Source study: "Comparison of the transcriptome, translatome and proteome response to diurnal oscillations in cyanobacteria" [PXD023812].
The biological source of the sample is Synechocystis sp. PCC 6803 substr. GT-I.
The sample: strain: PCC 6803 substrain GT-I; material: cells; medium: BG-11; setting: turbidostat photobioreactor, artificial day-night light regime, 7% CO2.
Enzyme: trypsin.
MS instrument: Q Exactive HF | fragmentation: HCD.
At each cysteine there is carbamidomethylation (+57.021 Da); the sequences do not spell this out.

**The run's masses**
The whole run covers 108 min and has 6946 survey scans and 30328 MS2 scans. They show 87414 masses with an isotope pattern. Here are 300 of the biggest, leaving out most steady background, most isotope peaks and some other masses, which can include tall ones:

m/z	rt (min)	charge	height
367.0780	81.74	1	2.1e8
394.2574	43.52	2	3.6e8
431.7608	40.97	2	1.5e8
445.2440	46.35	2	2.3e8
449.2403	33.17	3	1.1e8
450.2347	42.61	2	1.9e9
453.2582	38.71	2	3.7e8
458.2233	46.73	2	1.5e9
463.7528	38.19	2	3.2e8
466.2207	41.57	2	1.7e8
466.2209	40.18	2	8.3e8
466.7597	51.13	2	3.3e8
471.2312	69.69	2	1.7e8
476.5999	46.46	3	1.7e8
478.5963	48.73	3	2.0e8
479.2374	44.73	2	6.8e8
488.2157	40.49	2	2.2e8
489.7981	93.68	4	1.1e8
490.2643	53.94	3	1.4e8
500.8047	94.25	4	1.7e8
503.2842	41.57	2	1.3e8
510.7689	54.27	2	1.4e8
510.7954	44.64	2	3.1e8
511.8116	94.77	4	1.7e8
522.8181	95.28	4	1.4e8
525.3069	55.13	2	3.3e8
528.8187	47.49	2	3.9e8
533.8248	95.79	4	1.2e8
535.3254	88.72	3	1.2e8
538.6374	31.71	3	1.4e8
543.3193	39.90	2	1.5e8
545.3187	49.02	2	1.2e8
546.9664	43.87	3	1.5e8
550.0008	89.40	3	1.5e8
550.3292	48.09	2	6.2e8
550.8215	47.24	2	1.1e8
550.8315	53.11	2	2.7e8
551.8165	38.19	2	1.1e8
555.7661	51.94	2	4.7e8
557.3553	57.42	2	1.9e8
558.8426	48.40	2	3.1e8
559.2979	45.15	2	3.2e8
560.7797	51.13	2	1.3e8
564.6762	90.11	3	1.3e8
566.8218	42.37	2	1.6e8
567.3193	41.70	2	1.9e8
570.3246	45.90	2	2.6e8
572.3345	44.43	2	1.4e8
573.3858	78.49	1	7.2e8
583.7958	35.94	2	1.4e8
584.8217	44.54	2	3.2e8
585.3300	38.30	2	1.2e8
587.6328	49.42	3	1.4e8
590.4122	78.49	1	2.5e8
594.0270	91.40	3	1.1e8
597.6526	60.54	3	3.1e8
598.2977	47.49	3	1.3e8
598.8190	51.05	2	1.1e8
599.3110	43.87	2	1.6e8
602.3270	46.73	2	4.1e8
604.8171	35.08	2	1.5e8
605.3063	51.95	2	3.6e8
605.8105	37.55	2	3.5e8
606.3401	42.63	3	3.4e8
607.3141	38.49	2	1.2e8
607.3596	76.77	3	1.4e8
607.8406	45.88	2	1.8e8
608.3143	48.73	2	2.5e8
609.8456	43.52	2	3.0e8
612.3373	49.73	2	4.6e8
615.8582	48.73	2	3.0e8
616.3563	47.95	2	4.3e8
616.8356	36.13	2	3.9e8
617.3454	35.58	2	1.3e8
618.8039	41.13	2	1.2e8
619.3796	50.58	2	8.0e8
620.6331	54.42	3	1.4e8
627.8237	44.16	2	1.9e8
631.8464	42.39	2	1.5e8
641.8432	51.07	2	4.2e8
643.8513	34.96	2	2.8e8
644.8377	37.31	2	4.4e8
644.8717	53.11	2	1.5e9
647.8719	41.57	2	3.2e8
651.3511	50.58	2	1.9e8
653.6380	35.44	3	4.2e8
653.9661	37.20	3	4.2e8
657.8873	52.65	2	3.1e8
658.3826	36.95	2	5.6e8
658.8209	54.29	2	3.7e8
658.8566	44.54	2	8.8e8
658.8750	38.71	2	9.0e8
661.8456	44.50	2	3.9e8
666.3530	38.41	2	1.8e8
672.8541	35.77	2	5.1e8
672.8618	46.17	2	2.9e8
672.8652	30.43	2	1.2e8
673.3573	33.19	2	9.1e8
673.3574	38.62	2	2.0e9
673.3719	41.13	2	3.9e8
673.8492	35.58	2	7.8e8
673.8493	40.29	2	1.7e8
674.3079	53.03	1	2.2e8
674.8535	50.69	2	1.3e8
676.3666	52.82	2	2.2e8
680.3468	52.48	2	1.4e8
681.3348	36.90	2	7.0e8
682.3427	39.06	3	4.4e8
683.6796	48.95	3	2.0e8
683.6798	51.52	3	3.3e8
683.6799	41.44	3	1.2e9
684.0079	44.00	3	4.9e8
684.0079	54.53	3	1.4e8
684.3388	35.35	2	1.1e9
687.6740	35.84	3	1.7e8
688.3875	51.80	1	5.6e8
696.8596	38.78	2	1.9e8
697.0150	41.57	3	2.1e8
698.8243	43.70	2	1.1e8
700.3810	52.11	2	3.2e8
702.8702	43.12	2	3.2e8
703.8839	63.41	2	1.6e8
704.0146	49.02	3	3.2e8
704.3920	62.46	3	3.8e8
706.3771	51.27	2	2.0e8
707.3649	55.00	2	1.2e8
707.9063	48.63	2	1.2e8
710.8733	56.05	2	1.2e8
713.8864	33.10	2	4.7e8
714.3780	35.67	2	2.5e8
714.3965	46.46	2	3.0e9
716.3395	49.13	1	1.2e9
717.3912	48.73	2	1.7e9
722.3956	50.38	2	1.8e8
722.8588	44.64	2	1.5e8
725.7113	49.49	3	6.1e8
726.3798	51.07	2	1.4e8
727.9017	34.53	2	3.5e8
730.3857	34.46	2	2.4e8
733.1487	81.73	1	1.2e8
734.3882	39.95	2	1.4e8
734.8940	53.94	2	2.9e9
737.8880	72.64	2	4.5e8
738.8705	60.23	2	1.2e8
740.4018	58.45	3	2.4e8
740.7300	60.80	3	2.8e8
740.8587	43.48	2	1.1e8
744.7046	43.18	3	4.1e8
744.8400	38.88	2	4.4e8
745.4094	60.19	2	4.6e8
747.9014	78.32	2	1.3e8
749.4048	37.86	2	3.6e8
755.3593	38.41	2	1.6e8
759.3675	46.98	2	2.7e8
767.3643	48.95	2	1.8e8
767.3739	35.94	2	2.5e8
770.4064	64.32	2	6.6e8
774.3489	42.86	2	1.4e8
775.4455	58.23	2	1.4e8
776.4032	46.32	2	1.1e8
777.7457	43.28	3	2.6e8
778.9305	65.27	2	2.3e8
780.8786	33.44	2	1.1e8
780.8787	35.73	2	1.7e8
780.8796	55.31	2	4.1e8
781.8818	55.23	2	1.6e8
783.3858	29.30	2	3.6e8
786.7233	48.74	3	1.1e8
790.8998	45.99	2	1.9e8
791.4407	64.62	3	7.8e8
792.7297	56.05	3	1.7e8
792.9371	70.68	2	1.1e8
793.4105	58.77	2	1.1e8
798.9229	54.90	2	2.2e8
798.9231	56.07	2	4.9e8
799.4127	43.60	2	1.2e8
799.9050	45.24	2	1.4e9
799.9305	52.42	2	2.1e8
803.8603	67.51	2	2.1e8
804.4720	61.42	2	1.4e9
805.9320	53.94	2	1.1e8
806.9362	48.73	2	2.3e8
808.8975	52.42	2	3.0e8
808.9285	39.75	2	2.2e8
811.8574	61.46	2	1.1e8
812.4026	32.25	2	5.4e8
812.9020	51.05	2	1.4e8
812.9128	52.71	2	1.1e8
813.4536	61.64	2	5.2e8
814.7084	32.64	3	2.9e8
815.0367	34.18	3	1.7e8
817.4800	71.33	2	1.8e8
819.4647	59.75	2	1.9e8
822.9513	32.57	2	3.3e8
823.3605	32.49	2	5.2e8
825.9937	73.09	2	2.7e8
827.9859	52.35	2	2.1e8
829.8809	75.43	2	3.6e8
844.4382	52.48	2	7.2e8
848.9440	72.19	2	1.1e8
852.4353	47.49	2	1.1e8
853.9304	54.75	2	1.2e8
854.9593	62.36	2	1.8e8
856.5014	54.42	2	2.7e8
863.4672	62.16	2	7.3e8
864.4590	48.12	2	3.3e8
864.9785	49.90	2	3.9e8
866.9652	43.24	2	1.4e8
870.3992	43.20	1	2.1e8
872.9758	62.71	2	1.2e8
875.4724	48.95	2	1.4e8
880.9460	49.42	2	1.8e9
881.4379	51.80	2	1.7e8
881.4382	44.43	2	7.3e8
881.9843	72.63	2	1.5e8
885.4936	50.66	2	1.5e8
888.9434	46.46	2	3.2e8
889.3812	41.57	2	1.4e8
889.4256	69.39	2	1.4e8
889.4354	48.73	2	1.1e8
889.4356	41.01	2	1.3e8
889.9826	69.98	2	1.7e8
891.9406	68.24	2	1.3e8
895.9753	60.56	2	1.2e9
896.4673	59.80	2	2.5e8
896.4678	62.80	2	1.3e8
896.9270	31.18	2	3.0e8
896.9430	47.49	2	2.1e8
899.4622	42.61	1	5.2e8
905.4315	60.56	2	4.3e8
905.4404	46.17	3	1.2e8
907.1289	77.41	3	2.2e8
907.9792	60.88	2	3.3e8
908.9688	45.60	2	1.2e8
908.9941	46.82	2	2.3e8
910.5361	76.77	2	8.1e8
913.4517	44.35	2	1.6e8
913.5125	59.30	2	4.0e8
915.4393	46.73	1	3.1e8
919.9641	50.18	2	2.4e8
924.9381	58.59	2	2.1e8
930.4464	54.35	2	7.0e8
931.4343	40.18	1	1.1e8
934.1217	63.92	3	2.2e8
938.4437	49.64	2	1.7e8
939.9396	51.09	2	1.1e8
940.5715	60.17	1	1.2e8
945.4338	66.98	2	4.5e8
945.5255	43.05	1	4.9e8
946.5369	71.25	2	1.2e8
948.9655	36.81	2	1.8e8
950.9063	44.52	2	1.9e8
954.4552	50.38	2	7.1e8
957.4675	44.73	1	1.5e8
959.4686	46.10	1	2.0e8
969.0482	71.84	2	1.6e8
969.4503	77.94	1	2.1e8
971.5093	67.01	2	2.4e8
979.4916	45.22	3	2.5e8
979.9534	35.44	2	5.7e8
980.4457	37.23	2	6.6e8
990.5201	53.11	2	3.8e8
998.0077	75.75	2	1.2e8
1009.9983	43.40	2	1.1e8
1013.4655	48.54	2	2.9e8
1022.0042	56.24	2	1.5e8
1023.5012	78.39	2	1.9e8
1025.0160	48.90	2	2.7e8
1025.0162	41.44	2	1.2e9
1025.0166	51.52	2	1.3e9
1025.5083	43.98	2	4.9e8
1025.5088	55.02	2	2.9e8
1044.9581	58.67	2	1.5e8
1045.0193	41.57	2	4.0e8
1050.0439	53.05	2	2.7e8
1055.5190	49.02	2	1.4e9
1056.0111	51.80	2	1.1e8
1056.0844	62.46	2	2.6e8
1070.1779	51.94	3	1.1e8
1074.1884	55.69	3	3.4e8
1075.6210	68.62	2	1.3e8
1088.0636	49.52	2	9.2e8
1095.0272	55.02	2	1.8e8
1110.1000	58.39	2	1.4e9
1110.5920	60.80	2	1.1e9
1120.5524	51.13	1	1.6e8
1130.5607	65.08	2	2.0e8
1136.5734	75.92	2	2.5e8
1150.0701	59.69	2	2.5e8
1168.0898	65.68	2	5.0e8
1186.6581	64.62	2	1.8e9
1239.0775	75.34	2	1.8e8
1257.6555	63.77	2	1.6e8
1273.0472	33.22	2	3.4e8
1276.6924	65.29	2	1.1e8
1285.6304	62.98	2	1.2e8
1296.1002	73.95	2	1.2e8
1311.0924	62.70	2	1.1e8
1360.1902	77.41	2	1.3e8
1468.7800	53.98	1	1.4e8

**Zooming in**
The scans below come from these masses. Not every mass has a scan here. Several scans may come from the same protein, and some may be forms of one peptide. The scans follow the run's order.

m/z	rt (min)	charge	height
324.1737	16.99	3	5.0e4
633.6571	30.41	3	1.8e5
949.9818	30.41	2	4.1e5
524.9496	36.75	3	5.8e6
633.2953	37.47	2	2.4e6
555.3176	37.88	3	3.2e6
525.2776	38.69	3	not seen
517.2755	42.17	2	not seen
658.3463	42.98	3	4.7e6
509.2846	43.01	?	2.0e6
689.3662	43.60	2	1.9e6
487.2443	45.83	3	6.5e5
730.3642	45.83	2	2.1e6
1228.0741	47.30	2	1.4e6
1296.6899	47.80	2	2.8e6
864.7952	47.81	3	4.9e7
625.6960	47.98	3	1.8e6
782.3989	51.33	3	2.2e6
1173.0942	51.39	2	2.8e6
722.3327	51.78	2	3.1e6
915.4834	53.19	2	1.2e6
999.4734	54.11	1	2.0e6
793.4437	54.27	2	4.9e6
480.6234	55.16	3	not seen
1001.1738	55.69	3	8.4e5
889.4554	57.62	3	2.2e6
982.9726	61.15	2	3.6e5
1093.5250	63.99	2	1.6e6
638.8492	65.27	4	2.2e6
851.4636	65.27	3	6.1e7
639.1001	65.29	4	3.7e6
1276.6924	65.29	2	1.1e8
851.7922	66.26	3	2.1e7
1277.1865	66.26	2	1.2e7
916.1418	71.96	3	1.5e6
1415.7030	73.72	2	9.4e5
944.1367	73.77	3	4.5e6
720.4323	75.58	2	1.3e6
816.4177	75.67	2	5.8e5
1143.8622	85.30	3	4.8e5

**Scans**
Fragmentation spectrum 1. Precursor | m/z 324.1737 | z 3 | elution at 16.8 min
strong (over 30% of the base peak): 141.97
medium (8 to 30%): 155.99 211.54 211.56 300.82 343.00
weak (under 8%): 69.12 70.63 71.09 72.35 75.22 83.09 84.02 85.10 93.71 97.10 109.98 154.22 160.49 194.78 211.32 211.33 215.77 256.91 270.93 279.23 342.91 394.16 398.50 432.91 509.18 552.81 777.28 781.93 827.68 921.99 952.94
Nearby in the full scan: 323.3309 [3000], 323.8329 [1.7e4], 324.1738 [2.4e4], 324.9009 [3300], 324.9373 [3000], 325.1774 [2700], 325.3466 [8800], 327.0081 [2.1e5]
Rank 1: unidentified

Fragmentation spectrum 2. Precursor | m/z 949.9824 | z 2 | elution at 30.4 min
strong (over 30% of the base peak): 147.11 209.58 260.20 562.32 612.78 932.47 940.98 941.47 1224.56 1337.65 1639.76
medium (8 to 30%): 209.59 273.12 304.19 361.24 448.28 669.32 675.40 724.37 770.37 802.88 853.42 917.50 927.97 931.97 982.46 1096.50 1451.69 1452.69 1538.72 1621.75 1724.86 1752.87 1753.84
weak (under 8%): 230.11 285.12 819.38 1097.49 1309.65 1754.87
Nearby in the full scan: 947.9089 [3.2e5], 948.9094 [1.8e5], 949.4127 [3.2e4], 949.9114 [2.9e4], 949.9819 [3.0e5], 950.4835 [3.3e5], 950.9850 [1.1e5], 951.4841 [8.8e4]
Rank 1: (pyro)-QVTQQREENQLNSTIK
Est. probability: 99%
Could also be: nothing close
Protein: Sll1151 protein (sll1151, P73791)
Peak annotations: 147.11 -> y1, 230.11 -> internal TQ, 260.20 -> y2, 361.24 -> y3, 448.28 -> y4, 562.32 -> y5, 612.78 -> b10++, 669.32 -> b11++, 675.40 -> y6, 724.37 -> b6, 853.42 -> b7, 917.50 -> y8, 940.98 -> precursor-H2O++, 941.47 -> precursor-NH3++, 982.46 -> b8, 1096.50 -> b9, 1224.56 -> b10, 1309.65 -> a11, 1337.65 -> b11, 1451.69 -> b12, 1452.69 -> b12 M+1, 1538.72 -> b13, 1621.75 -> b14-H2O, 1639.76 -> b14

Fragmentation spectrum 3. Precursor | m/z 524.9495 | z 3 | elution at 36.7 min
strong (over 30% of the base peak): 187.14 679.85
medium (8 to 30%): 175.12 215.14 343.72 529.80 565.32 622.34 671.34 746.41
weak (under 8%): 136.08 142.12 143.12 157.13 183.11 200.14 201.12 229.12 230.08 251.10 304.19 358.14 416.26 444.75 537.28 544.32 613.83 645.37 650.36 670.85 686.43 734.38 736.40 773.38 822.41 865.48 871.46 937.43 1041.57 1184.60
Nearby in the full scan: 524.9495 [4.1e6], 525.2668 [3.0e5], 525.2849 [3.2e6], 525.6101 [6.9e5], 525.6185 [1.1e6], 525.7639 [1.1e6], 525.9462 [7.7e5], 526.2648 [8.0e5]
Rank 1: TLN(deam)NAGISDIRIER
Est. probability: 98%
Could also be: nothing close
Protein: Small ribosomal subunit protein uS3 (rpsC, P73314)
Peak annotations: 175.12 -> y1, 183.11 -> internal IS-H2O, 187.14 -> a2, 201.12 -> internal IS, 215.14 -> b2, 229.12 -> internal LN(deam), 230.08 -> internal N(deam)N, 343.72 -> y5++, 358.14 -> internal N(deam)NAG, 444.75 -> y7++, 529.80 -> y9++, 565.32 -> y10++, 613.83 -> y11-NH3++, 622.34 -> y11++, 670.85 -> y12-H2O++, 671.34 -> y12-NH3++, 679.85 -> y12++, 686.43 -> y5, 736.40 -> y13++, 871.46 -> y7-NH3, 1041.57 -> y9-NH3

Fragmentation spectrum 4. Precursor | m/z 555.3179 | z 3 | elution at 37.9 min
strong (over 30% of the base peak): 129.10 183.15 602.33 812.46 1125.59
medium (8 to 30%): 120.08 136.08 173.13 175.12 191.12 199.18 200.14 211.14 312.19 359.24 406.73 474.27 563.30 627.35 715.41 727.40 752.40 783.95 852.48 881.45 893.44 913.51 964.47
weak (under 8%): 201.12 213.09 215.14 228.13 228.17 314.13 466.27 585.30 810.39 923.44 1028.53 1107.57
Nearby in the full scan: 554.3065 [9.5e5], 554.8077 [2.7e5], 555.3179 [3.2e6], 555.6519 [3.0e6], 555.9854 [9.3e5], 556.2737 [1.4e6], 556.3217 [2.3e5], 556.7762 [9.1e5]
Rank 1: PITVKPDTPLQDAIR
Est. probability: 99%
Could also be: nothing close
Protein: IMP dehydrogenase (guaB, Q55552)
Peak annotations: 173.13 -> internal TV-CO, 175.12 -> y1, 183.15 -> a2, 201.12 -> internal TV, 211.14 -> b2, 213.09 -> internal PD, 215.14 -> internal IT, 228.17 -> internal VK, 312.19 -> b3, 314.13 -> internal PDT, 359.24 -> y3, 406.73 -> y7++, 466.27 -> b9-H2O++, 474.27 -> y4, 563.30 -> y10++, 585.30 -> y5-NH3, 602.33 -> y5, 627.35 -> y11++, 715.41 -> y6, 727.40 -> y13++, 783.95 -> y14++, 812.46 -> y7, 852.48 -> b8, 913.51 -> y8, 1028.53 -> y9, 1107.57 -> y10-H2O, 1125.59 -> y10

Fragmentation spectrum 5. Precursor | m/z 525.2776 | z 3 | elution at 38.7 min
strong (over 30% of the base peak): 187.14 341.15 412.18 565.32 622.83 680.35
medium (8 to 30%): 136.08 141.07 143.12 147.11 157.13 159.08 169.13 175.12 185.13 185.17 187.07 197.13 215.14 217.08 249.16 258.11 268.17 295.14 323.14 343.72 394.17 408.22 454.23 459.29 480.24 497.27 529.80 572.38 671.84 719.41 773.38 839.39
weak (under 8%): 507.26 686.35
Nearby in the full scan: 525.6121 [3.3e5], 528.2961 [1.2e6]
Relative to scan 3, this peptide measures about 0.98 Da heavier. Recurring here: scan 3's b2, y1, y5++, y9++ and y10++. Moved by the same mass, divided by the ion's charge: scan 3's y11++ to 622.83, y12++ to 680.35.
Rank 1: TLN(deam)N(deam)AGISDIRIER
Est. probability: 99%
Could also be: nothing close
Protein: Small ribosomal subunit protein uS3 (rpsC, P73314)
Peak annotations: 159.08 -> internal N(deam)A-CO, 175.12 -> y1, 187.07 -> internal N(deam)A, 187.14 -> a2, 197.13 -> b2-H2O, 215.14 -> b2, 343.72 -> y5++, 529.80 -> y9++, 565.32 -> y10++, 622.83 -> y11++, 671.84 -> y12-NH3++, 680.35 -> y12++

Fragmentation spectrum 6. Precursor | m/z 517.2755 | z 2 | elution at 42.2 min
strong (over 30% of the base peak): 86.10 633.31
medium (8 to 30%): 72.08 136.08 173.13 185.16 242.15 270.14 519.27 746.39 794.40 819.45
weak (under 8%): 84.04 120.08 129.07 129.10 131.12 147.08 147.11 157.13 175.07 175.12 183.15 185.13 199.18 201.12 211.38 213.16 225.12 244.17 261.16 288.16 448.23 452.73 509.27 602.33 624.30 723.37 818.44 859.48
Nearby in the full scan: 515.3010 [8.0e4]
Rank 1: SSLLNAWSR
Est. probability: 99%
Could also be: nothing close
Protein: tRNA modification GTPase MnmE (mnmE, P73839)
Peak annotations: 86.10 -> immonium L/I, 147.08 -> a2, 173.13 -> internal SL-CO, 175.07 -> b2, 175.12 -> y1, 201.12 -> internal SL, 270.14 -> b3-H2O, 288.16 -> b3, 448.23 -> y3, 519.27 -> y4, 633.31 -> y5, 746.39 -> y6, 859.48 -> y7

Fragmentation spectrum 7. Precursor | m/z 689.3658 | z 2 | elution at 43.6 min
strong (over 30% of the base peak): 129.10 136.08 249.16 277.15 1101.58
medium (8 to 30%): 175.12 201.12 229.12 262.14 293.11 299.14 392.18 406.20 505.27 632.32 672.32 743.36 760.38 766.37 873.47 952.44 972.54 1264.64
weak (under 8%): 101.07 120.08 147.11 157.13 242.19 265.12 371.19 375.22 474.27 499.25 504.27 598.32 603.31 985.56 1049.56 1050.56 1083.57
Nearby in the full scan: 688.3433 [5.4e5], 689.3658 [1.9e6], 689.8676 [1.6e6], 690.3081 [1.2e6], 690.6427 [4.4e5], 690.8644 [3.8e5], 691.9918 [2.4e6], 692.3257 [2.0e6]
Rank 1: IYEVLQQELKD
Est. probability: 99%
Could also be: nothing close
Protein: Slr0569 protein (slr0569, Q55395)
Peak annotations: 101.07 -> immonium Q, 136.08 -> immonium Y, 201.12 -> internal EV-CO, 229.12 -> internal EV, 242.19 -> internal LK, 249.16 -> a2, 262.14 -> y2, 265.12 -> internal YE-CO, 277.15 -> b2, 293.11 -> internal YE, 371.19 -> internal QEL, 375.22 -> y3, 392.18 -> internal YEV, 406.20 -> b3, 499.25 -> internal LQQE, 504.27 -> y4, 505.27 -> b4, 632.32 -> y5, 743.36 -> y6-NH3, 760.38 -> y6, 873.47 -> y7, 972.54 -> y8, 1083.57 -> y9-H2O, 1101.58 -> y9, 1264.64 -> y10

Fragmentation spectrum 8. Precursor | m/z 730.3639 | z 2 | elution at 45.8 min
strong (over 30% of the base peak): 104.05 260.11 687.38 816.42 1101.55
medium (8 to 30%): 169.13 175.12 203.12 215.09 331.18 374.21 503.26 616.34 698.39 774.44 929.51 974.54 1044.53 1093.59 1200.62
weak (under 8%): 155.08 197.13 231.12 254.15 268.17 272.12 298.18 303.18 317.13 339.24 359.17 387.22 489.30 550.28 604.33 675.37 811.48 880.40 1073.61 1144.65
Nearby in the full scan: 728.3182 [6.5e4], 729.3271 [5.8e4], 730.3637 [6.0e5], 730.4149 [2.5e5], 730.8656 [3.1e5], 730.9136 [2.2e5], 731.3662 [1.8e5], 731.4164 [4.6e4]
Rank 1: GAMVGDLEALEAQR
Est. probability: 99%
Could also be: nothing close
Protein: CobW protein (cobW, Q55822)
Peak annotations: 104.05 -> immonium M, 175.12 -> y1, 203.12 -> internal MV-CO, 231.12 -> internal MV, 260.11 -> b3, 272.12 -> internal VGD, 303.18 -> y2, 331.18 -> a4, 359.17 -> b4, 374.21 -> y3, 503.26 -> y4, 616.34 -> y5, 687.38 -> y6, 816.42 -> y7, 929.51 -> y8, 1044.53 -> y9, 1101.55 -> y10, 1200.62 -> y11

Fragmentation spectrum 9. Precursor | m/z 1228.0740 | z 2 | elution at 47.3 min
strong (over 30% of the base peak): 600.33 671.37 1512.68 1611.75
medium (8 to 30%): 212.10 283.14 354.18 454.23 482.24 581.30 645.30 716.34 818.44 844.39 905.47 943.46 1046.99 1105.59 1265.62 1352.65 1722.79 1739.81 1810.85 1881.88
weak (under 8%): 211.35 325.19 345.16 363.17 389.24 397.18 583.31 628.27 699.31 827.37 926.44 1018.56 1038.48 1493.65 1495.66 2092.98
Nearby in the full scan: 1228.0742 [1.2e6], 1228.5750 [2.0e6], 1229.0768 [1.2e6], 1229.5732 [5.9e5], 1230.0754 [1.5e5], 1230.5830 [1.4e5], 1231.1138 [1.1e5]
Rank 1: FTNPNAAQVCSCSLSFAPNLEK
Est. probability: 99%
Could also be: nothing close
Protein: Uncharacterized protein slr1565 (slr1565, P74596)
Peak annotations: 212.10 -> internal NP, 283.14 -> internal PNA, 325.19 -> internal PNL, 345.16 -> b3-H2O, 354.18 -> internal PNAA, 363.17 -> b3, 389.24 -> y3, 397.18 -> internal NPNA, 454.23 -> internal PNLE, 482.24 -> internal PNAAQ, 581.30 -> internal PNAAQV, 583.31 -> y5-NH3, 600.33 -> y5, 628.27 -> b6-NH3, 645.30 -> b6, 671.37 -> y6, 699.31 -> b7-NH3, 716.34 -> b7, 818.44 -> y7, 827.37 -> b8-NH3, 844.39 -> b8, 905.47 -> y8, 926.44 -> b9-NH3, 943.46 -> b9, 1018.56 -> y9, 1038.48 -> y19-NH3++, 1046.99 -> y19++, 1105.59 -> y10, 1265.62 -> y11, 1352.65 -> y12, 1495.66 -> y13-NH3, 1512.68 -> y13, 1611.75 -> y14, 1722.79 -> y15-NH3, 1739.81 -> y15, 1810.85 -> y16, 1881.88 -> y17, 2092.98 -> y19

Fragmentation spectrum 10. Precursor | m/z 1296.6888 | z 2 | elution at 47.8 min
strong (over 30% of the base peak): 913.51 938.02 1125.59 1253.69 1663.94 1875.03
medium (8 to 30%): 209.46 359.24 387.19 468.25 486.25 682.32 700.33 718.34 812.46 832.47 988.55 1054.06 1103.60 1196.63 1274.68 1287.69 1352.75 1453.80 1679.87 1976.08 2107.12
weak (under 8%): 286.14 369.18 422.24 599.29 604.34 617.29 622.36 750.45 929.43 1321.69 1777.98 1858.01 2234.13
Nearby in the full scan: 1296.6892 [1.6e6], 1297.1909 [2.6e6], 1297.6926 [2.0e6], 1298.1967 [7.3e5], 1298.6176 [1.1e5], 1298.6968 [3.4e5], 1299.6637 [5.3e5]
Compared with scan 4, this peptide measures about 928.43 Da heavier. Shared peaks include scan 4's y3, y7, y8 and y10.
Rank 1: TVGEVMTPNPITVKPDTPLQDAIR
Est. probability: 99%
Could also be: nothing close
Protein: IMP dehydrogenase (guaB, Q55552)
Peak annotations: 286.14 -> internal VGE, 359.24 -> y3, 369.18 -> b4-H2O, 387.19 -> b4, 422.24 -> internal PNPI, 468.25 -> b5-H2O, 486.25 -> b5, 599.29 -> b6-H2O, 617.29 -> b6, 622.36 -> internal PNPITV, 700.33 -> b7-H2O, 718.34 -> b7, 812.46 -> y7, 832.47 -> y15++, 913.51 -> y8, 938.02 -> y17++, 988.55 -> y18++, 1054.06 -> y19++, 1103.60 -> y20++, 1125.59 -> y10, 1196.63 -> y22++, 1253.69 -> y11, 1287.69 -> precursor-H2O++, 1321.69 -> b13-H2O, 1352.75 -> y12, 1453.80 -> y13, 1663.94 -> y15, 1679.87 -> b16, 1777.98 -> y16, 1858.01 -> y17-NH3, 1875.03 -> y17, 1976.08 -> y18, 2107.12 -> y19, 2234.13 -> b21

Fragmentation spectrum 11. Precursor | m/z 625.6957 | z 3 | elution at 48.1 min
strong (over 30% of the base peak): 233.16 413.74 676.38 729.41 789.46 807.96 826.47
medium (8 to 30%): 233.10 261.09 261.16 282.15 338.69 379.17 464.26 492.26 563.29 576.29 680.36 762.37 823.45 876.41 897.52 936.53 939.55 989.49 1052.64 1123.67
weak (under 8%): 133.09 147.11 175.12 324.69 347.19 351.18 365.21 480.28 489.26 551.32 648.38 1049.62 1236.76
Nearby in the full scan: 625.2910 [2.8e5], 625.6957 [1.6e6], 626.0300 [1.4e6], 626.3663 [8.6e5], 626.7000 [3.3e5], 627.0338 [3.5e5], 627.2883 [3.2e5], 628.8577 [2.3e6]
Rank 1: FLPGSHIAILPPTAIAEK
Est. probability: 99%
Could also be: nothing close
Protein: Slr1610 protein (slr1610, P72888)
Peak annotations: 147.11 -> y1, 233.16 -> a2, 261.16 -> b2, 347.19 -> y3, 365.21 -> y7++, 379.17 -> internal PGSH, 413.74 -> y8++, 480.28 -> internal PPTAI, 492.26 -> internal PGSHI, 551.32 -> internal PPTAIA, 563.29 -> internal PGSHIA, 729.41 -> y7, 807.96 -> y16++, 823.45 -> b8, 826.47 -> y8, 936.53 -> b9, 939.55 -> y9, 1049.62 -> b10, 1052.64 -> y10, 1123.67 -> y11, 1236.76 -> y12

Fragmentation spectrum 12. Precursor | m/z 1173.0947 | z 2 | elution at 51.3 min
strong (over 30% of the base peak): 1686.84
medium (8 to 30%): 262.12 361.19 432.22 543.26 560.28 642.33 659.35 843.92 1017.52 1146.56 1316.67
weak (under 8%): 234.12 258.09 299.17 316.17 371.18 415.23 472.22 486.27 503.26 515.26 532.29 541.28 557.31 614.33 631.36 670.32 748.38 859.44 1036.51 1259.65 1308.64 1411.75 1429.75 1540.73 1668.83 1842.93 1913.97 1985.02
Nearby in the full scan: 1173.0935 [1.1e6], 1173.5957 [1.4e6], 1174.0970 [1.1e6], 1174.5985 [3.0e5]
Rank 1: NFVAAGVPCLGIEPTASTAAAAEK
Est. probability: 99%
Could also be: nothing close
Protein: Slr1610 protein (slr1610, P72888)
Peak annotations: 234.12 -> a2, 258.09 -> internal PC, 262.12 -> b2, 299.17 -> internal VAAG, 361.19 -> b3, 371.18 -> internal PCL, 432.22 -> b4, 503.26 -> b5, 532.29 -> a6, 541.28 -> internal PCLGI, 543.26 -> b6-NH3, 560.28 -> b6, 631.36 -> a7, 642.33 -> b7-NH3, 659.35 -> b7, 670.32 -> internal PCLGIE, 748.38 -> y8, 843.92 -> y17++, 1017.52 -> y11, 1146.56 -> y12, 1259.65 -> y13, 1316.67 -> y14, 1411.75 -> y15-H2O, 1429.75 -> y15, 1668.83 -> y17-H2O, 1686.84 -> y17, 1842.93 -> y19, 1913.97 -> y20, 1985.02 -> y21

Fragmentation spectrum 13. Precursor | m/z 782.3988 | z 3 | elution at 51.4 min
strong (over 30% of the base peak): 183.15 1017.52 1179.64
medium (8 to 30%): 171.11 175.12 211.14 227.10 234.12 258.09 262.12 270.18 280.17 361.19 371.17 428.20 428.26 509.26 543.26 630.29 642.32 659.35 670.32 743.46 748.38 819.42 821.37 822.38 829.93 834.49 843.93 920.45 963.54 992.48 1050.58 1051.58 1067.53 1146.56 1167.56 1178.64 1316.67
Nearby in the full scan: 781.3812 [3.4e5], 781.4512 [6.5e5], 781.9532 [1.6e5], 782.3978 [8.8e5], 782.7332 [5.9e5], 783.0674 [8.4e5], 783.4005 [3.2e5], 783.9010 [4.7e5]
The same neutral mass as scan 12, in a different charge state and at about the same time. The peaks in common include that scan's b2, b3, b7, y8, y11, y12, y14 and y17++.
Rank 1: NFVAAGVPCLGIEPTASTAAAAEK
Est. probability: 90%
Could also be: nothing close
Protein: Slr1610 protein (slr1610, P72888)
Peak annotations: 171.11 -> internal VA, 227.10 -> internal EP, 234.12 -> a2, 258.09 -> internal PC, 262.12 -> b2, 361.19 -> b3, 371.17 -> internal PCL, 428.20 -> internal PCLG, 509.26 -> y11++, 543.26 -> b6-NH3, 642.32 -> b7-NH3, 659.35 -> b7, 670.32 -> internal PCLGIE, 748.38 -> y8, 819.42 -> y9, 843.93 -> y17++, 1017.52 -> y11, 1146.56 -> y12, 1316.67 -> y14

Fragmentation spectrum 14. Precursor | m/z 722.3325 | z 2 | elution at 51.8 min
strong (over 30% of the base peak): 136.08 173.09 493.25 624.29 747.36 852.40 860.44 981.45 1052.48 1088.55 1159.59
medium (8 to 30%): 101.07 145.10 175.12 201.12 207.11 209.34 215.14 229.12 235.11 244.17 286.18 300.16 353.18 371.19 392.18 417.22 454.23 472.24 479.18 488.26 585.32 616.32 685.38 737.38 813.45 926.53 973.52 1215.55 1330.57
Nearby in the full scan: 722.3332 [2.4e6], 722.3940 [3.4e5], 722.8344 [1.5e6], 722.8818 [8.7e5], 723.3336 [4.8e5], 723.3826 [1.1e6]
Rank 1: LDYAEDLMGGGFR
Est. probability: 99%
Could also be: nothing close
Protein: Uncharacterized protein slr1565 (slr1565, P74596)
Peak annotations: 136.08 -> immonium Y, 175.12 -> y1, 201.12 -> a2, 207.11 -> internal YA-CO, 229.12 -> b2, 235.11 -> internal YA, 392.18 -> b3, 479.18 -> internal DYAE, 493.25 -> y5, 624.29 -> y6, 737.38 -> y7, 852.40 -> y8, 981.45 -> y9, 1052.48 -> y10, 1215.55 -> y11, 1330.57 -> y12
Likely interfering peptide: TAIADLLMQANQR/2 at m/z 722.88, with 173.09 -> b2, 286.18 -> b3, 417.22 -> y3, 472.24 -> b5, 488.26 -> y4, 585.32 -> b6, 616.32 -> y5, 747.36 -> y6, 860.44 -> y7, 973.52 -> y8, 1088.55 -> y9, 1159.59 -> y10

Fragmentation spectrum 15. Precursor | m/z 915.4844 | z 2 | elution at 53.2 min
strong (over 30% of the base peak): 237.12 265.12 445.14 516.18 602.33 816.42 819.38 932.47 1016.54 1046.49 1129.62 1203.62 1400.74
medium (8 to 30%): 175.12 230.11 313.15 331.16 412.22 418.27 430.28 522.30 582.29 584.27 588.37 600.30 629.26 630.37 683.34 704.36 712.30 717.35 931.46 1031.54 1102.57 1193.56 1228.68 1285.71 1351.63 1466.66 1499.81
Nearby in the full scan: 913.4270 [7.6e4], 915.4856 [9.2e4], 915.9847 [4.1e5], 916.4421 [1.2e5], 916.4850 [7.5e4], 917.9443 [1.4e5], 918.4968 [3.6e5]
Rank 1: TGATVDGVITVVDGDALAR
Est. probability: 99%
Could also be: nothing close
Protein: CobW protein (cobW, Q55822)
Peak annotations: 175.12 -> y1, 230.11 -> b3, 313.15 -> b4-H2O, 331.16 -> b4, 412.22 -> b5-H2O, 430.28 -> y4, 584.27 -> b7-H2O, 602.33 -> y6, 683.34 -> b8-H2O, 717.35 -> y7, 816.42 -> y8, 1016.54 -> y10, 1129.62 -> y11, 1285.71 -> y13, 1400.74 -> y14, 1499.81 -> y15

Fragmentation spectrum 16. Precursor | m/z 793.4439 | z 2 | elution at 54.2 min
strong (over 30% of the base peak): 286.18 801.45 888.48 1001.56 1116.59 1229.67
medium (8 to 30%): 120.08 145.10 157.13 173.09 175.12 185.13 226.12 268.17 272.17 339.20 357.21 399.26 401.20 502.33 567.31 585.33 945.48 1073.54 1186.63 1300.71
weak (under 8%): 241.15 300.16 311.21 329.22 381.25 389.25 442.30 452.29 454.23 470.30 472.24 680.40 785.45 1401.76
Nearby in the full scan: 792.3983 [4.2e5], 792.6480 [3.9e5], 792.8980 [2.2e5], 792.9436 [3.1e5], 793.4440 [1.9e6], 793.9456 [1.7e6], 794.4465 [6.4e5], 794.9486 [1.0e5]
Rank 1: LATALDLSPSDITLR
Est. probability: 99%
Could also be: nothing close
Protein: Sll1151 protein (sll1151, P73791)
Peak annotations: 145.10 -> internal AT-CO, 157.13 -> a2, 173.09 -> internal AT, 175.12 -> y1, 185.13 -> b2, 268.17 -> b3-H2O, 286.18 -> b3, 300.16 -> internal ALD, 329.22 -> a4, 339.20 -> b4-H2O, 357.21 -> b4, 389.25 -> y3, 401.20 -> internal TALD, 442.30 -> a5, 452.29 -> b5-H2O, 470.30 -> b5, 502.33 -> y4, 567.31 -> b6-H2O, 585.33 -> b6, 680.40 -> b7-H2O, 785.45 -> b8, 801.45 -> y7, 888.48 -> y8, 1001.56 -> y9, 1116.59 -> y10, 1229.67 -> y11, 1300.71 -> y12, 1401.76 -> y13

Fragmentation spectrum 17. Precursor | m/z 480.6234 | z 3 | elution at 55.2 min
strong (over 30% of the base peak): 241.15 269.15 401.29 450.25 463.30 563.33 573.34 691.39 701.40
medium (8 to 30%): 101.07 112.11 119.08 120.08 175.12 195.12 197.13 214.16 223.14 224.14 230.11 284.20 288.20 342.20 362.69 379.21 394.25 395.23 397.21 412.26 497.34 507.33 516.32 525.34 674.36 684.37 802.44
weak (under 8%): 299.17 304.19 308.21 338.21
Rank 1: QLIGILTQGDIIR
Est. probability: 99%
Could also be: nothing close
Protein: IMP dehydrogenase (guaB, Q55552)
Peak annotations: 101.07 -> a1, 175.12 -> y1, 214.16 -> a2, 224.14 -> b2-H2O, 230.11 -> internal TQ, 284.20 -> internal LIG, 288.20 -> y2, 338.21 -> b3-NH3, 342.20 -> y6-H2O++, 394.25 -> b4-H2O, 395.23 -> b4-NH3, 401.29 -> y3, 412.26 -> b4, 497.34 -> a5, 507.33 -> b5-H2O, 516.32 -> y4, 525.34 -> b5, 573.34 -> y5, 684.37 -> y6-NH3, 701.40 -> y6, 802.44 -> y7

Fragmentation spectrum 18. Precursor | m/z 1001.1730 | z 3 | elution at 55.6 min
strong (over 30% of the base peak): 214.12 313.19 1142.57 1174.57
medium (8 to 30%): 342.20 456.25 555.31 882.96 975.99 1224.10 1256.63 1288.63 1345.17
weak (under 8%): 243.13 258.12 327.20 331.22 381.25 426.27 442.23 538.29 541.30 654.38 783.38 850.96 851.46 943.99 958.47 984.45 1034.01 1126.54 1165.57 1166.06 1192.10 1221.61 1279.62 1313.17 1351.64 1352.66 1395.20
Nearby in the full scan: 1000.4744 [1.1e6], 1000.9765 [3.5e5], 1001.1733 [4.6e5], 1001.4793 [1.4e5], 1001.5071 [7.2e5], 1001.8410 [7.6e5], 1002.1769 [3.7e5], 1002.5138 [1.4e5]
Rank 1: VNVIEVPNADADAALM(ox)AEYIGQQLERR
Est. probability: 90%
Could also be: nothing close
Protein: Small ribosomal subunit protein uS3 (rpsC, P73314)
Peak annotations: 214.12 -> b2, 243.13 -> internal IE, 313.19 -> b3, 327.20 -> internal NVI, 331.22 -> y2, 342.20 -> y5-H2O++, 426.27 -> b4, 456.25 -> internal NVIE, 538.29 -> b5-NH3, 555.31 -> b5, 654.38 -> b6, 850.96 -> y15-CH4SO++, 851.46 -> y15-CH4SO++ M+1, 882.96 -> y15++, 943.99 -> y17-CH4SO++, 975.99 -> y17++, 1142.57 -> y21-CH4SO++, 1165.57 -> y21-H2O++, 1166.06 -> y21-NH3++, 1174.57 -> y21++, 1192.10 -> y22-CH4SO++, 1224.10 -> y22++, 1256.63 -> y23-CH4SO++, 1279.62 -> y23-H2O++, 1288.63 -> y23++, 1313.17 -> y24-CH4SO++, 1345.17 -> y24++

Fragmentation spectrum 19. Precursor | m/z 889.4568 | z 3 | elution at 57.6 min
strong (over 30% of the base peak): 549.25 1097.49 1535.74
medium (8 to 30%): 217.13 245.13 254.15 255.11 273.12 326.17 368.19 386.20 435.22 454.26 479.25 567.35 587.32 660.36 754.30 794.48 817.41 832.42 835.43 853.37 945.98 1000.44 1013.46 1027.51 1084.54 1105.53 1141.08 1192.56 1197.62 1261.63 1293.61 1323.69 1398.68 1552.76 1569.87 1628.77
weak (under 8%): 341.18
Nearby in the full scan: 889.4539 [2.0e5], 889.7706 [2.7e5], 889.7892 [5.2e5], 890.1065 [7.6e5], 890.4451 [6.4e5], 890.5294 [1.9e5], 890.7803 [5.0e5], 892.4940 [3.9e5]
Rank 1: GNTLLNYAGVKPDLLPFVCDASSSK
Est. probability: 99%
Could also be: nothing close
Protein: Slr1610 protein (slr1610, P72888)
Peak annotations: 217.13 -> internal PF-CO, 245.13 -> internal PF, 255.11 -> b3-H2O, 273.12 -> b3, 326.17 -> internal PDL, 341.18 -> internal KPD, 368.19 -> b4-H2O, 386.20 -> b4, 454.26 -> internal KPDL, 479.25 -> y5, 549.25 -> y10++, 754.30 -> y7, 832.42 -> y15++, 853.37 -> y8, 945.98 -> y18++, 1000.44 -> y9, 1027.51 -> y19++, 1084.54 -> y20++, 1097.49 -> y10, 1141.08 -> y21++, 1192.56 -> y11-H2O, 1197.62 -> y22++, 1535.74 -> y14, 1569.87 -> b15

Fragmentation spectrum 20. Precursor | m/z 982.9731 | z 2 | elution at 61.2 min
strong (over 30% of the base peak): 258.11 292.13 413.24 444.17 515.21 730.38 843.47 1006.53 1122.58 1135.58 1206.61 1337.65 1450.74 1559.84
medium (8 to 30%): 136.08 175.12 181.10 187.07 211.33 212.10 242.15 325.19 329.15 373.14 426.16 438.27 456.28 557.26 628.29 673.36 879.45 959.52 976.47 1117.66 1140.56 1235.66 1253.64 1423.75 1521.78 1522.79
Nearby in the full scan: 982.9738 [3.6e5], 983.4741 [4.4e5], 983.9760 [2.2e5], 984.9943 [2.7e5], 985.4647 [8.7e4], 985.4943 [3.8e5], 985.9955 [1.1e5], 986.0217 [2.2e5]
Rank 1: ADADAALMAEYIGQQLER
Est. probability: 99%
Could also be: nothing close
Protein: Small ribosomal subunit protein uS3 (rpsC, P73314)
Peak annotations: 136.08 -> immonium Y, 175.12 -> y1, 187.07 -> b2, 242.15 -> internal QL, 258.11 -> b3, 329.15 -> internal ADAA, 373.14 -> b4, 426.16 -> b5-H2O, 444.17 -> b5, 515.21 -> b6, 628.29 -> b7, 673.36 -> y5, 730.38 -> y6, 843.47 -> y7, 1006.53 -> y8, 1135.58 -> y9, 1206.61 -> y10, 1337.65 -> y11, 1450.74 -> y12, 1521.78 -> y13, 1522.79 -> y13 M+1

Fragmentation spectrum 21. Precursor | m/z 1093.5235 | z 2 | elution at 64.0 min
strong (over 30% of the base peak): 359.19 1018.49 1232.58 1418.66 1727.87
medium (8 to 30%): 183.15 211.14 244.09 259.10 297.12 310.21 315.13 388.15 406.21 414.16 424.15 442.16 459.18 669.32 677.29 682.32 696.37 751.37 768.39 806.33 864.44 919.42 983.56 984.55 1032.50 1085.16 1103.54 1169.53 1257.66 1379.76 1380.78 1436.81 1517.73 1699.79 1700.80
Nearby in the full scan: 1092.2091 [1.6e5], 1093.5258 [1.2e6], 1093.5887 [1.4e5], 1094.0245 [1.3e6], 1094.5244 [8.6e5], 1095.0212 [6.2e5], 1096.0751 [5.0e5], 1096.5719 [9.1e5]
Rank 1: SGNEAPLVWEALLECSAPDK
Est. probability: 99%
Could also be: nothing close
Protein: Slr0569 protein (slr0569, Q55395)
Peak annotations: 183.15 -> internal PL-CO, 211.14 -> internal PL, 244.09 -> internal NE, 259.10 -> b3, 297.12 -> internal NEA-H2O, 310.21 -> internal PLV, 315.13 -> internal NEA, 359.19 -> y3, 388.15 -> b4, 442.16 -> b5-NH3, 459.18 -> b5, 669.32 -> b7, 677.29 -> y6, 696.37 -> internal PLVWEA, 751.37 -> b8-NH3, 768.39 -> b8, 806.33 -> y7, 864.44 -> y15++, 919.42 -> y8, 1032.50 -> y9, 1103.54 -> y10, 1232.58 -> y11, 1418.66 -> y12, 1517.73 -> y13, 1727.87 -> y15

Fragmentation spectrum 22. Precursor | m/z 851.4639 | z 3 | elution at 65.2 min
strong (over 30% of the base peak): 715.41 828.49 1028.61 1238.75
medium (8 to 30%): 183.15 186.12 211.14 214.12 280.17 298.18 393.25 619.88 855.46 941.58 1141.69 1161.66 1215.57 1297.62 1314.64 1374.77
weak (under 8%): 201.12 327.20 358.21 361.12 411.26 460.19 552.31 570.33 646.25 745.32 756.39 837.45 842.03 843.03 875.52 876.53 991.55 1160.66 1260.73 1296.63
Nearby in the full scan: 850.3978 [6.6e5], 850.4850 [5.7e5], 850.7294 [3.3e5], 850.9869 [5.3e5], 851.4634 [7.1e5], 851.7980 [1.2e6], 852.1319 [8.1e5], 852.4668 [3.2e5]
Rank 1: ALGQTVGEVMNDVPISILPTQTLR
Est. probability: 90%
Could also be: nothing close
Protein: IMP dehydrogenase (guaB, Q55552)
Peak annotations: 183.15 -> internal PI-CO, 186.12 -> y3-H2O++, 201.12 -> internal TV, 211.14 -> internal PI, 280.17 -> internal PIS-H2O, 298.18 -> internal PIS, 358.21 -> y6++, 361.12 -> internal MND, 411.26 -> internal PISI, 460.19 -> internal VMND, 552.31 -> b6-H2O, 570.33 -> b6, 619.88 -> y11++, 715.41 -> y6, 756.39 -> b8, 828.49 -> y7, 837.45 -> b9-H2O, 855.46 -> b9, 941.58 -> y8, 1028.61 -> y9, 1141.69 -> y10, 1215.57 -> b12, 1238.75 -> y11, 1296.63 -> b13-H2O, 1297.62 -> b13-NH3, 1314.64 -> b13

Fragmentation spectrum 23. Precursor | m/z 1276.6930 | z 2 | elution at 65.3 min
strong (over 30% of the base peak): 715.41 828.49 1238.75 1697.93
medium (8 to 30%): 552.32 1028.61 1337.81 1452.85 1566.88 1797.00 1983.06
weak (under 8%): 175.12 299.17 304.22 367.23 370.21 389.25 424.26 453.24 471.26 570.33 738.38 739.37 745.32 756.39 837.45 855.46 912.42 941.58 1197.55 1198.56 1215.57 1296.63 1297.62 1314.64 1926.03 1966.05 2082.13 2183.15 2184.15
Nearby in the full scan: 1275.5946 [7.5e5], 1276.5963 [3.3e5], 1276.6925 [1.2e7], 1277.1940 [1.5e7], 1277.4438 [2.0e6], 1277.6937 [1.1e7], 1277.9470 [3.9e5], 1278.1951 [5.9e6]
Same neutral mass as scan 22, in a different charge state and at about the same time. The peaks in common include that scan's b9, b12, b13, y6, y7, y8, y9 and y11.
Rank 1: ALGQTVGEVMNDVPISILPTQTLR
Est. probability: 99%
Could also be: nothing close
Protein: IMP dehydrogenase (guaB, Q55552)
Peak annotations: 175.12 -> y1, 299.17 -> internal LGQ, 370.21 -> b4, 389.25 -> y3, 453.24 -> b5-H2O, 471.26 -> b5, 552.32 -> b6-H2O, 570.33 -> b6, 715.41 -> y6, 738.38 -> b8-H2O, 756.39 -> b8, 828.49 -> y7, 837.45 -> b9-H2O, 855.46 -> b9, 941.58 -> y8, 1028.61 -> y9, 1197.55 -> b12-H2O, 1198.56 -> b12-H2O M+1, 1215.57 -> b12, 1238.75 -> y11, 1296.63 -> b13-H2O, 1297.62 -> b13-NH3, 1314.64 -> b13, 1337.81 -> y12, 1452.85 -> y13, 1566.88 -> y14, 1697.93 -> y15, 1797.00 -> y16, 1926.03 -> y17, 1966.05 -> y18-NH3, 1983.06 -> y18, 2082.13 -> y19

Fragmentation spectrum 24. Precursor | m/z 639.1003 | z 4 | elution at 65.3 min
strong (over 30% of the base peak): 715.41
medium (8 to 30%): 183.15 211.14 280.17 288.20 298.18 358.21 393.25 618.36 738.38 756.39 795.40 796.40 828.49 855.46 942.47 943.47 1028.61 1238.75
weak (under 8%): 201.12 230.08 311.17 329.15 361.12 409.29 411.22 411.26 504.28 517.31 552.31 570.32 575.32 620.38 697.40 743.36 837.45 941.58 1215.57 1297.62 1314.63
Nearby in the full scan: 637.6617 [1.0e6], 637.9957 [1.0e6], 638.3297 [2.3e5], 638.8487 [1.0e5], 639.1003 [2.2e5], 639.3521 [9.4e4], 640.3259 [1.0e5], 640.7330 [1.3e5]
Rank 1: ALGQTVGEVMNDVPISILPTQTLR via the M+1 peak
Est. probability: 99%
Could also be: nothing close
Protein: IMP dehydrogenase (guaB, Q55552)
Peak annotations: 183.15 -> internal PI-CO, 201.12 -> internal TV, 211.14 -> internal PI, 230.08 -> internal ND, 280.17 -> internal PIS-H2O, 288.20 -> y2, 298.18 -> internal PIS, 329.15 -> internal NDV, 358.21 -> y6++, 361.12 -> internal MND, 411.26 -> internal PISI, 517.31 -> y4, 552.31 -> b6-H2O, 570.32 -> b6, 618.36 -> y5, 697.40 -> y6-H2O, 715.41 -> y6, 738.38 -> b8-H2O, 756.39 -> b8, 828.49 -> y7, 837.45 -> b9-H2O, 855.46 -> b9, 941.58 -> y8, 1028.61 -> y9, 1215.57 -> b12, 1238.75 -> y11, 1297.62 -> b13-NH3, 1314.63 -> b13

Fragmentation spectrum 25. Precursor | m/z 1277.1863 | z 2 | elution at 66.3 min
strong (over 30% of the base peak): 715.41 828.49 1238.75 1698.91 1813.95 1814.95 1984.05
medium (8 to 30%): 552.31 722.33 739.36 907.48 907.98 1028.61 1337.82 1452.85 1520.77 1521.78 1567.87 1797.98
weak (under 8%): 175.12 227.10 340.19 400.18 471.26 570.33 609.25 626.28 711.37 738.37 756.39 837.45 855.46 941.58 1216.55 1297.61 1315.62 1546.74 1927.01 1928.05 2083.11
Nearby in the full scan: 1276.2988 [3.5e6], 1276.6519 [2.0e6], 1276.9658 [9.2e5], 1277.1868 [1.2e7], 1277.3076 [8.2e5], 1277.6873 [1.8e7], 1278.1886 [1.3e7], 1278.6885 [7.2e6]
Compared with scan 23, the neutral mass is about 0.99 Da heavier. Shared peaks include scan 23's y1, y6, y7, y8, y9, y11, y12 and y13. Shifted by that mass: scan 23's b12 to 1216.55, b13 to 1315.62, y14 to 1567.87, y15 to 1698.91, y16 to 1797.98.
Rank 1: ALGQTVGEVMN(deam)DVPISILPTQTLR
Est. probability: 99%
Could also be: nothing close
Protein: IMP dehydrogenase (guaB, Q55552)
Peak annotations: 175.12 -> y1, 471.26 -> b5, 552.31 -> b6-H2O, 570.33 -> b6, 715.41 -> y6, 738.37 -> b8-H2O, 739.36 -> b8-NH3, 756.39 -> b8, 828.49 -> y7, 837.45 -> b9-H2O, 855.46 -> b9, 941.58 -> y8, 1028.61 -> y9, 1216.55 -> b12, 1238.75 -> y11, 1297.61 -> b13-H2O, 1315.62 -> b13, 1337.82 -> y12, 1452.85 -> y13, 1567.87 -> y14, 1698.91 -> y15, 1797.98 -> y16, 1927.01 -> y17, 1984.05 -> y18, 2083.11 -> y19

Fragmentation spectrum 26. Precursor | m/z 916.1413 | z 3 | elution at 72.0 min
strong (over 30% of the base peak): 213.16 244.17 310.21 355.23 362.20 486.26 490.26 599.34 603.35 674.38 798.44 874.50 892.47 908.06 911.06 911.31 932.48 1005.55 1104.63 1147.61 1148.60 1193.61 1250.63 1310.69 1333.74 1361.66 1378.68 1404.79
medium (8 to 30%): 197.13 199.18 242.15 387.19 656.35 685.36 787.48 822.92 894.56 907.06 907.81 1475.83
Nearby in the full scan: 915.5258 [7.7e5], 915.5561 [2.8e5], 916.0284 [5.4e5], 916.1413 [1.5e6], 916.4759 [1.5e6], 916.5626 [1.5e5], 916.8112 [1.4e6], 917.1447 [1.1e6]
Rank 1: VISDAIAGAISEIQQGGMMSLALQQSK
Est. probability: 99%
Could also be: nothing close
Protein: Pilin biogenesis protein (pilC, P74465)
Peak annotations: 213.16 -> b2, 242.15 -> internal IQ, 362.20 -> y3, 387.19 -> internal ISDA, 486.26 -> b5, 490.26 -> y4, 599.34 -> b6, 603.35 -> y5, 674.38 -> y6, 787.48 -> y7, 798.44 -> b9, 874.50 -> y8, 1005.55 -> y9, 1193.61 -> y11, 1250.63 -> y12, 1361.66 -> y13-NH3, 1378.68 -> y13

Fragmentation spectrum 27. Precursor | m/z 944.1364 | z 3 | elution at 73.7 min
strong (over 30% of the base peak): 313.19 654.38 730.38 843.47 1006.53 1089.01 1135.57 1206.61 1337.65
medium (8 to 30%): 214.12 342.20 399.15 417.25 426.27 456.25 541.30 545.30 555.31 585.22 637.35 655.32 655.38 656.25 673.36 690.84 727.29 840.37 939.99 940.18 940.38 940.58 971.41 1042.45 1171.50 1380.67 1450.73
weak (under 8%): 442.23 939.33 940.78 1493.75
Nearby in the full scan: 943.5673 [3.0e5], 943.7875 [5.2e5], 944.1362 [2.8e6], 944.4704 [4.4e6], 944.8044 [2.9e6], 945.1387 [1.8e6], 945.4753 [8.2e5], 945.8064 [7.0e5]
Relative to scan 20, the neutral mass is about 865.46 Da heavier. Shared peaks include that scan's y5, y6, y7, y8, y9, y10, y11 and y12. Moved by the same mass: scan 20's b6 to 1380.67 (b14 here), b7 to 1493.75 (b15 here).
Rank 1: VNVIEVPN(deam)ADADAALMAEYIGQQLER
Est. probability: 90%
Could also be: nothing close
Protein: Small ribosomal subunit protein uS3 (rpsC, P73314)
Peak annotations: 214.12 -> b2, 313.19 -> b3, 342.20 -> internal VIE, 399.15 -> internal PN(deam)AD, 417.25 -> y3, 426.27 -> b4, 456.25 -> internal NVIE, 545.30 -> y4, 555.31 -> b5, 585.22 -> internal PN(deam)ADAD, 637.35 -> b6-NH3, 654.38 -> b6, 673.36 -> y5, 730.38 -> y6, 843.47 -> y7, 1006.53 -> y8, 1089.01 -> y20++, 1135.57 -> y9, 1206.61 -> y10, 1337.65 -> y11, 1380.67 -> b14, 1450.73 -> y12, 1493.75 -> b15

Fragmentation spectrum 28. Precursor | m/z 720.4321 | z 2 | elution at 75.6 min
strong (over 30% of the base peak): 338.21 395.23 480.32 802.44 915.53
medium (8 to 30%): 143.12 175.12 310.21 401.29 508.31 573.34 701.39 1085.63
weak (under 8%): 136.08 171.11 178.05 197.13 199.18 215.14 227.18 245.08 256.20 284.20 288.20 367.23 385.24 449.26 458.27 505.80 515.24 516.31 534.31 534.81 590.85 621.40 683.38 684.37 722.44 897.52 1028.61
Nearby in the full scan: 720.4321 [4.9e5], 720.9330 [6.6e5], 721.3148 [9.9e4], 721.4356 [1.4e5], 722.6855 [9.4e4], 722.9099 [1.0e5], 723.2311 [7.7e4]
The same neutral mass as scan 17, in a different charge state, but 20 min later. The peaks in common include scan 17's y1, y2, y3, y4, y5, y6 and y7.
Rank 1: QLIGILTQGDIIR
Est. probability: 99%
Could also be: nothing close
Protein: IMP dehydrogenase (guaB, Q55552)
Peak annotations: 143.12 -> internal IG-CO, 171.11 -> internal IG, 175.12 -> y1, 197.13 -> internal LT-H2O, 199.18 -> internal LI-CO, 215.14 -> internal LT, 227.18 -> internal LI, 284.20 -> internal LIG, 288.20 -> y2, 338.21 -> b3-NH3, 385.24 -> internal GILT, 395.23 -> b4-NH3, 401.29 -> y3, 449.26 -> y8-H2O++, 458.27 -> y8++, 505.80 -> y9-H2O++, 508.31 -> b5-NH3, 516.31 -> y4, 534.31 -> y10-H2O++, 534.81 -> y10-H2O++ M+1, 573.34 -> y5, 590.85 -> y11-H2O++, 621.40 -> b6-NH3, 683.38 -> y6-H2O, 684.37 -> y6-NH3, 701.39 -> y6, 722.44 -> b7-NH3, 802.44 -> y7, 897.52 -> y8-H2O, 915.53 -> y8, 1028.61 -> y9, 1085.63 -> y10

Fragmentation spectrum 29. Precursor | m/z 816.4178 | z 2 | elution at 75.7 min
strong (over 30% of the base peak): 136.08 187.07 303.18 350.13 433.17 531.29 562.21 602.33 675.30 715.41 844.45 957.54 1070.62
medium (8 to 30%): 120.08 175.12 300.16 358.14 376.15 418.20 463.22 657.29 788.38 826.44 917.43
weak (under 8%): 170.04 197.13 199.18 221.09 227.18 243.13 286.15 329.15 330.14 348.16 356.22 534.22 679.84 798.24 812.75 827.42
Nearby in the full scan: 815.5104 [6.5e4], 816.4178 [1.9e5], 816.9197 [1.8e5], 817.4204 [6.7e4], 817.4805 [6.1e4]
Rank 1: (pyro)-QTYGELLELALDQR
Est. probability: 99%
Could also be: nothing close
Protein: NarL subfamily (sll0485, Q55820)
Peak annotations: 136.08 -> immonium Y, 175.12 -> y1, 187.07 -> internal GE, 199.18 -> internal LL-CO, 221.09 -> internal YG, 227.18 -> internal LL, 243.13 -> internal EL, 286.15 -> y2-NH3, 300.16 -> internal GEL, 303.18 -> y2, 348.16 -> a3, 350.13 -> internal YGE, 356.22 -> internal ELL, 358.14 -> b3-H2O, 376.15 -> b3, 418.20 -> y3, 433.17 -> b4, 463.22 -> internal YGEL, 531.29 -> y4, 534.22 -> a5, 562.21 -> b5, 602.33 -> y5, 657.29 -> b6-H2O, 675.30 -> b6, 715.41 -> y6, 788.38 -> b7, 826.44 -> y7-H2O, 827.42 -> y7-NH3, 844.45 -> y7, 917.43 -> b8, 957.54 -> y8, 1070.62 -> y9

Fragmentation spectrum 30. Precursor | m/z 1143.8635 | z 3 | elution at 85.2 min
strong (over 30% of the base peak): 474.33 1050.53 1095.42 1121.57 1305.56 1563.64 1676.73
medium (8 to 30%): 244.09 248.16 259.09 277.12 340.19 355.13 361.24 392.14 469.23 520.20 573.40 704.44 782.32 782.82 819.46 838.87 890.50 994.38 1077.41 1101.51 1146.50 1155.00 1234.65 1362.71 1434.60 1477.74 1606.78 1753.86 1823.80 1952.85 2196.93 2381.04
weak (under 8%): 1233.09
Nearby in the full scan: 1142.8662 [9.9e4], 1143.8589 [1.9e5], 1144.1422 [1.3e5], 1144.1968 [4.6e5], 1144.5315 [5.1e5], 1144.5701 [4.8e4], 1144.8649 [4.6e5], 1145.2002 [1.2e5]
Rank 1: (pyro)-QADDSLDHETPIEELFEDQLACADMVLLTK
Est. probability: 99%
Could also be: nothing close
Protein: CobW protein (cobW, Q55822)
Peak annotations: 244.09 -> internal DQ, 248.16 -> y2, 259.09 -> internal EE, 277.12 -> internal FE, 340.19 -> internal PIE, 361.24 -> y3, 392.14 -> internal FED, 469.23 -> internal PIEE, 474.33 -> y4, 520.20 -> internal FEDQ, 573.40 -> y5, 704.44 -> y6, 782.32 -> b14++, 782.82 -> b14++ M+1, 819.46 -> y7, 838.87 -> b15++, 890.50 -> y8, 994.38 -> b9, 1050.53 -> y9, 1077.41 -> b10-H2O, 1095.42 -> b10, 1121.57 -> y10, 1146.50 -> b20-NH3++, 1155.00 -> b20++, 1234.65 -> y11, 1305.56 -> b12, 1362.71 -> y12, 1434.60 -> b13, 1477.74 -> y13, 1563.64 -> b14, 1606.78 -> y14, 1676.73 -> b15, 1753.86 -> y15, 1823.80 -> b16, 1952.85 -> b17

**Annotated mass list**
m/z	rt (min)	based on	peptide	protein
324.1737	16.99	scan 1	not assigned	-
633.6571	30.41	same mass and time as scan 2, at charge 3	(pyro)-QVTQQREENQLNSTIK	Sll1151 protein (P73791)
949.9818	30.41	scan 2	(pyro)-QVTQQREENQLNSTIK	Sll1151 protein (P73791)
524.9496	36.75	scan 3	TLN(deam)NAGISDIRIER	rpsC
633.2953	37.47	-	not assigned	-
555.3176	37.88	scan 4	PITVKPDTPLQDAIR	guaB
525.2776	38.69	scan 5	TLN(deam)N(deam)AGISDIRIER	rpsC
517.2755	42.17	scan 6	SSLLNAWSR	mnmE
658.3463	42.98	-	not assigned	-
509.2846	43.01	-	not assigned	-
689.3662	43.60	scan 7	IYEVLQQELKD	Slr0569 protein (Q55395)
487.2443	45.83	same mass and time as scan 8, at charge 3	GAMVGDLEALEAQR	cobW
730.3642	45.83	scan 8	GAMVGDLEALEAQR	cobW
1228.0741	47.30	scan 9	FTNPNAAQVCSCSLSFAPNLEK	slr1565
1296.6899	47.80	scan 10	TVGEVMTPNPITVKPDTPLQDAIR	guaB
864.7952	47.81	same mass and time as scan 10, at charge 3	TVGEVMTPNPITVKPDTPLQDAIR	guaB
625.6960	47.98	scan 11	FLPGSHIAILPPTAIAEK	Slr1610 protein (P72888)
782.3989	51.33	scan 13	NFVAAGVPCLGIEPTASTAAAAEK	Slr1610 protein (P72888)
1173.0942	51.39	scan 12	NFVAAGVPCLGIEPTASTAAAAEK	Slr1610 protein (P72888)
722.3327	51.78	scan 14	LDYAEDLMGGGFR	slr1565
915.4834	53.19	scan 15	TGATVDGVITVVDGDALAR	cobW
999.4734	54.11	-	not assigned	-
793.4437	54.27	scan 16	LATALDLSPSDITLR	Sll1151 protein (P73791)
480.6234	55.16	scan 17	QLIGILTQGDIIR	guaB
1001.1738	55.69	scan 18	VNVIEVPNADADAALM(ox)AEYIGQQLERR	rpsC
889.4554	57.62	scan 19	GNTLLNYAGVKPDLLPFVCDASSSK	Slr1610 protein (P72888)
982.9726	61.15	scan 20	ADADAALMAEYIGQQLER	rpsC
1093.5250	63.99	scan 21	SGNEAPLVWEALLECSAPDK	Slr0569 protein (Q55395)
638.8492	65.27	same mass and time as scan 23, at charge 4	ALGQTVGEVMNDVPISILPTQTLR	guaB
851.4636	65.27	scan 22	ALGQTVGEVMNDVPISILPTQTLR	guaB
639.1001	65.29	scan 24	ALGQTVGEVMNDVPISILPTQTLR via the M+1 peak	guaB
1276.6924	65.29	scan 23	ALGQTVGEVMNDVPISILPTQTLR	guaB
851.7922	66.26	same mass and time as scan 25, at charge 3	ALGQTVGEVMN(deam)DVPISILPTQTLR	guaB
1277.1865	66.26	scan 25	ALGQTVGEVMN(deam)DVPISILPTQTLR	guaB
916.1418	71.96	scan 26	VISDAIAGAISEIQQGGMMSLALQQSK	pilC
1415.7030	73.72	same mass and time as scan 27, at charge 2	VNVIEVPN(deam)ADADAALMAEYIGQQLER	rpsC
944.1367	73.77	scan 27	VNVIEVPN(deam)ADADAALMAEYIGQQLER	rpsC
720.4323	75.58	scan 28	QLIGILTQGDIIR	guaB
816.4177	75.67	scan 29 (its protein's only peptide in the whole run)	(pyro)-QTYGELLELALDQR	NarL subfamily (Q55820) (rests on one peptide)
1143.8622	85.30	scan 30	(pyro)-QADDSLDHETPIEELFEDQLACADMVLLTK	cobW

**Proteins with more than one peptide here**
- Scans 2 and 16: 2 peptides of Sll1151 protein (sll1151, P73791). These scans cover residues 304-319 and 373-387 of its 605 residues.
- Scans 3, 5, 18, 20 and 27: 4 peptides of Small ribosomal subunit protein uS3 (rpsC, P73314). These scans cover residues 46-59 and 103-129 of its 240 residues.
- Scans 4, 10, 17, 22, 23, 24, 25 and 28: 4 peptides of IMP dehydrogenase (guaB, Q55552). These scans cover residues 4-27, 90-113 and 136-148 of its 155 residues.
- Scans 7 and 21: 2 peptides of Slr0569 protein (slr0569, Q55395). These scans cover residues 446-465 and 487-497 of its 497 residues.
- Scans 8, 15 and 30: 3 peptides of CobW protein (cobW, Q55822). These scans cover residues 130-192 of its 352 residues.
- Scans 9 and 14: 2 peptides of Uncharacterized protein slr1565 (slr1565, P74596). These scans cover residues 77-111 of its 113 residues.
- Scans 11, 12, 13 and 19: 3 peptides of Slr1610 protein (slr1610, P72888). These scans cover residues 141-164, 348-372 and 376-393 of its 433 residues.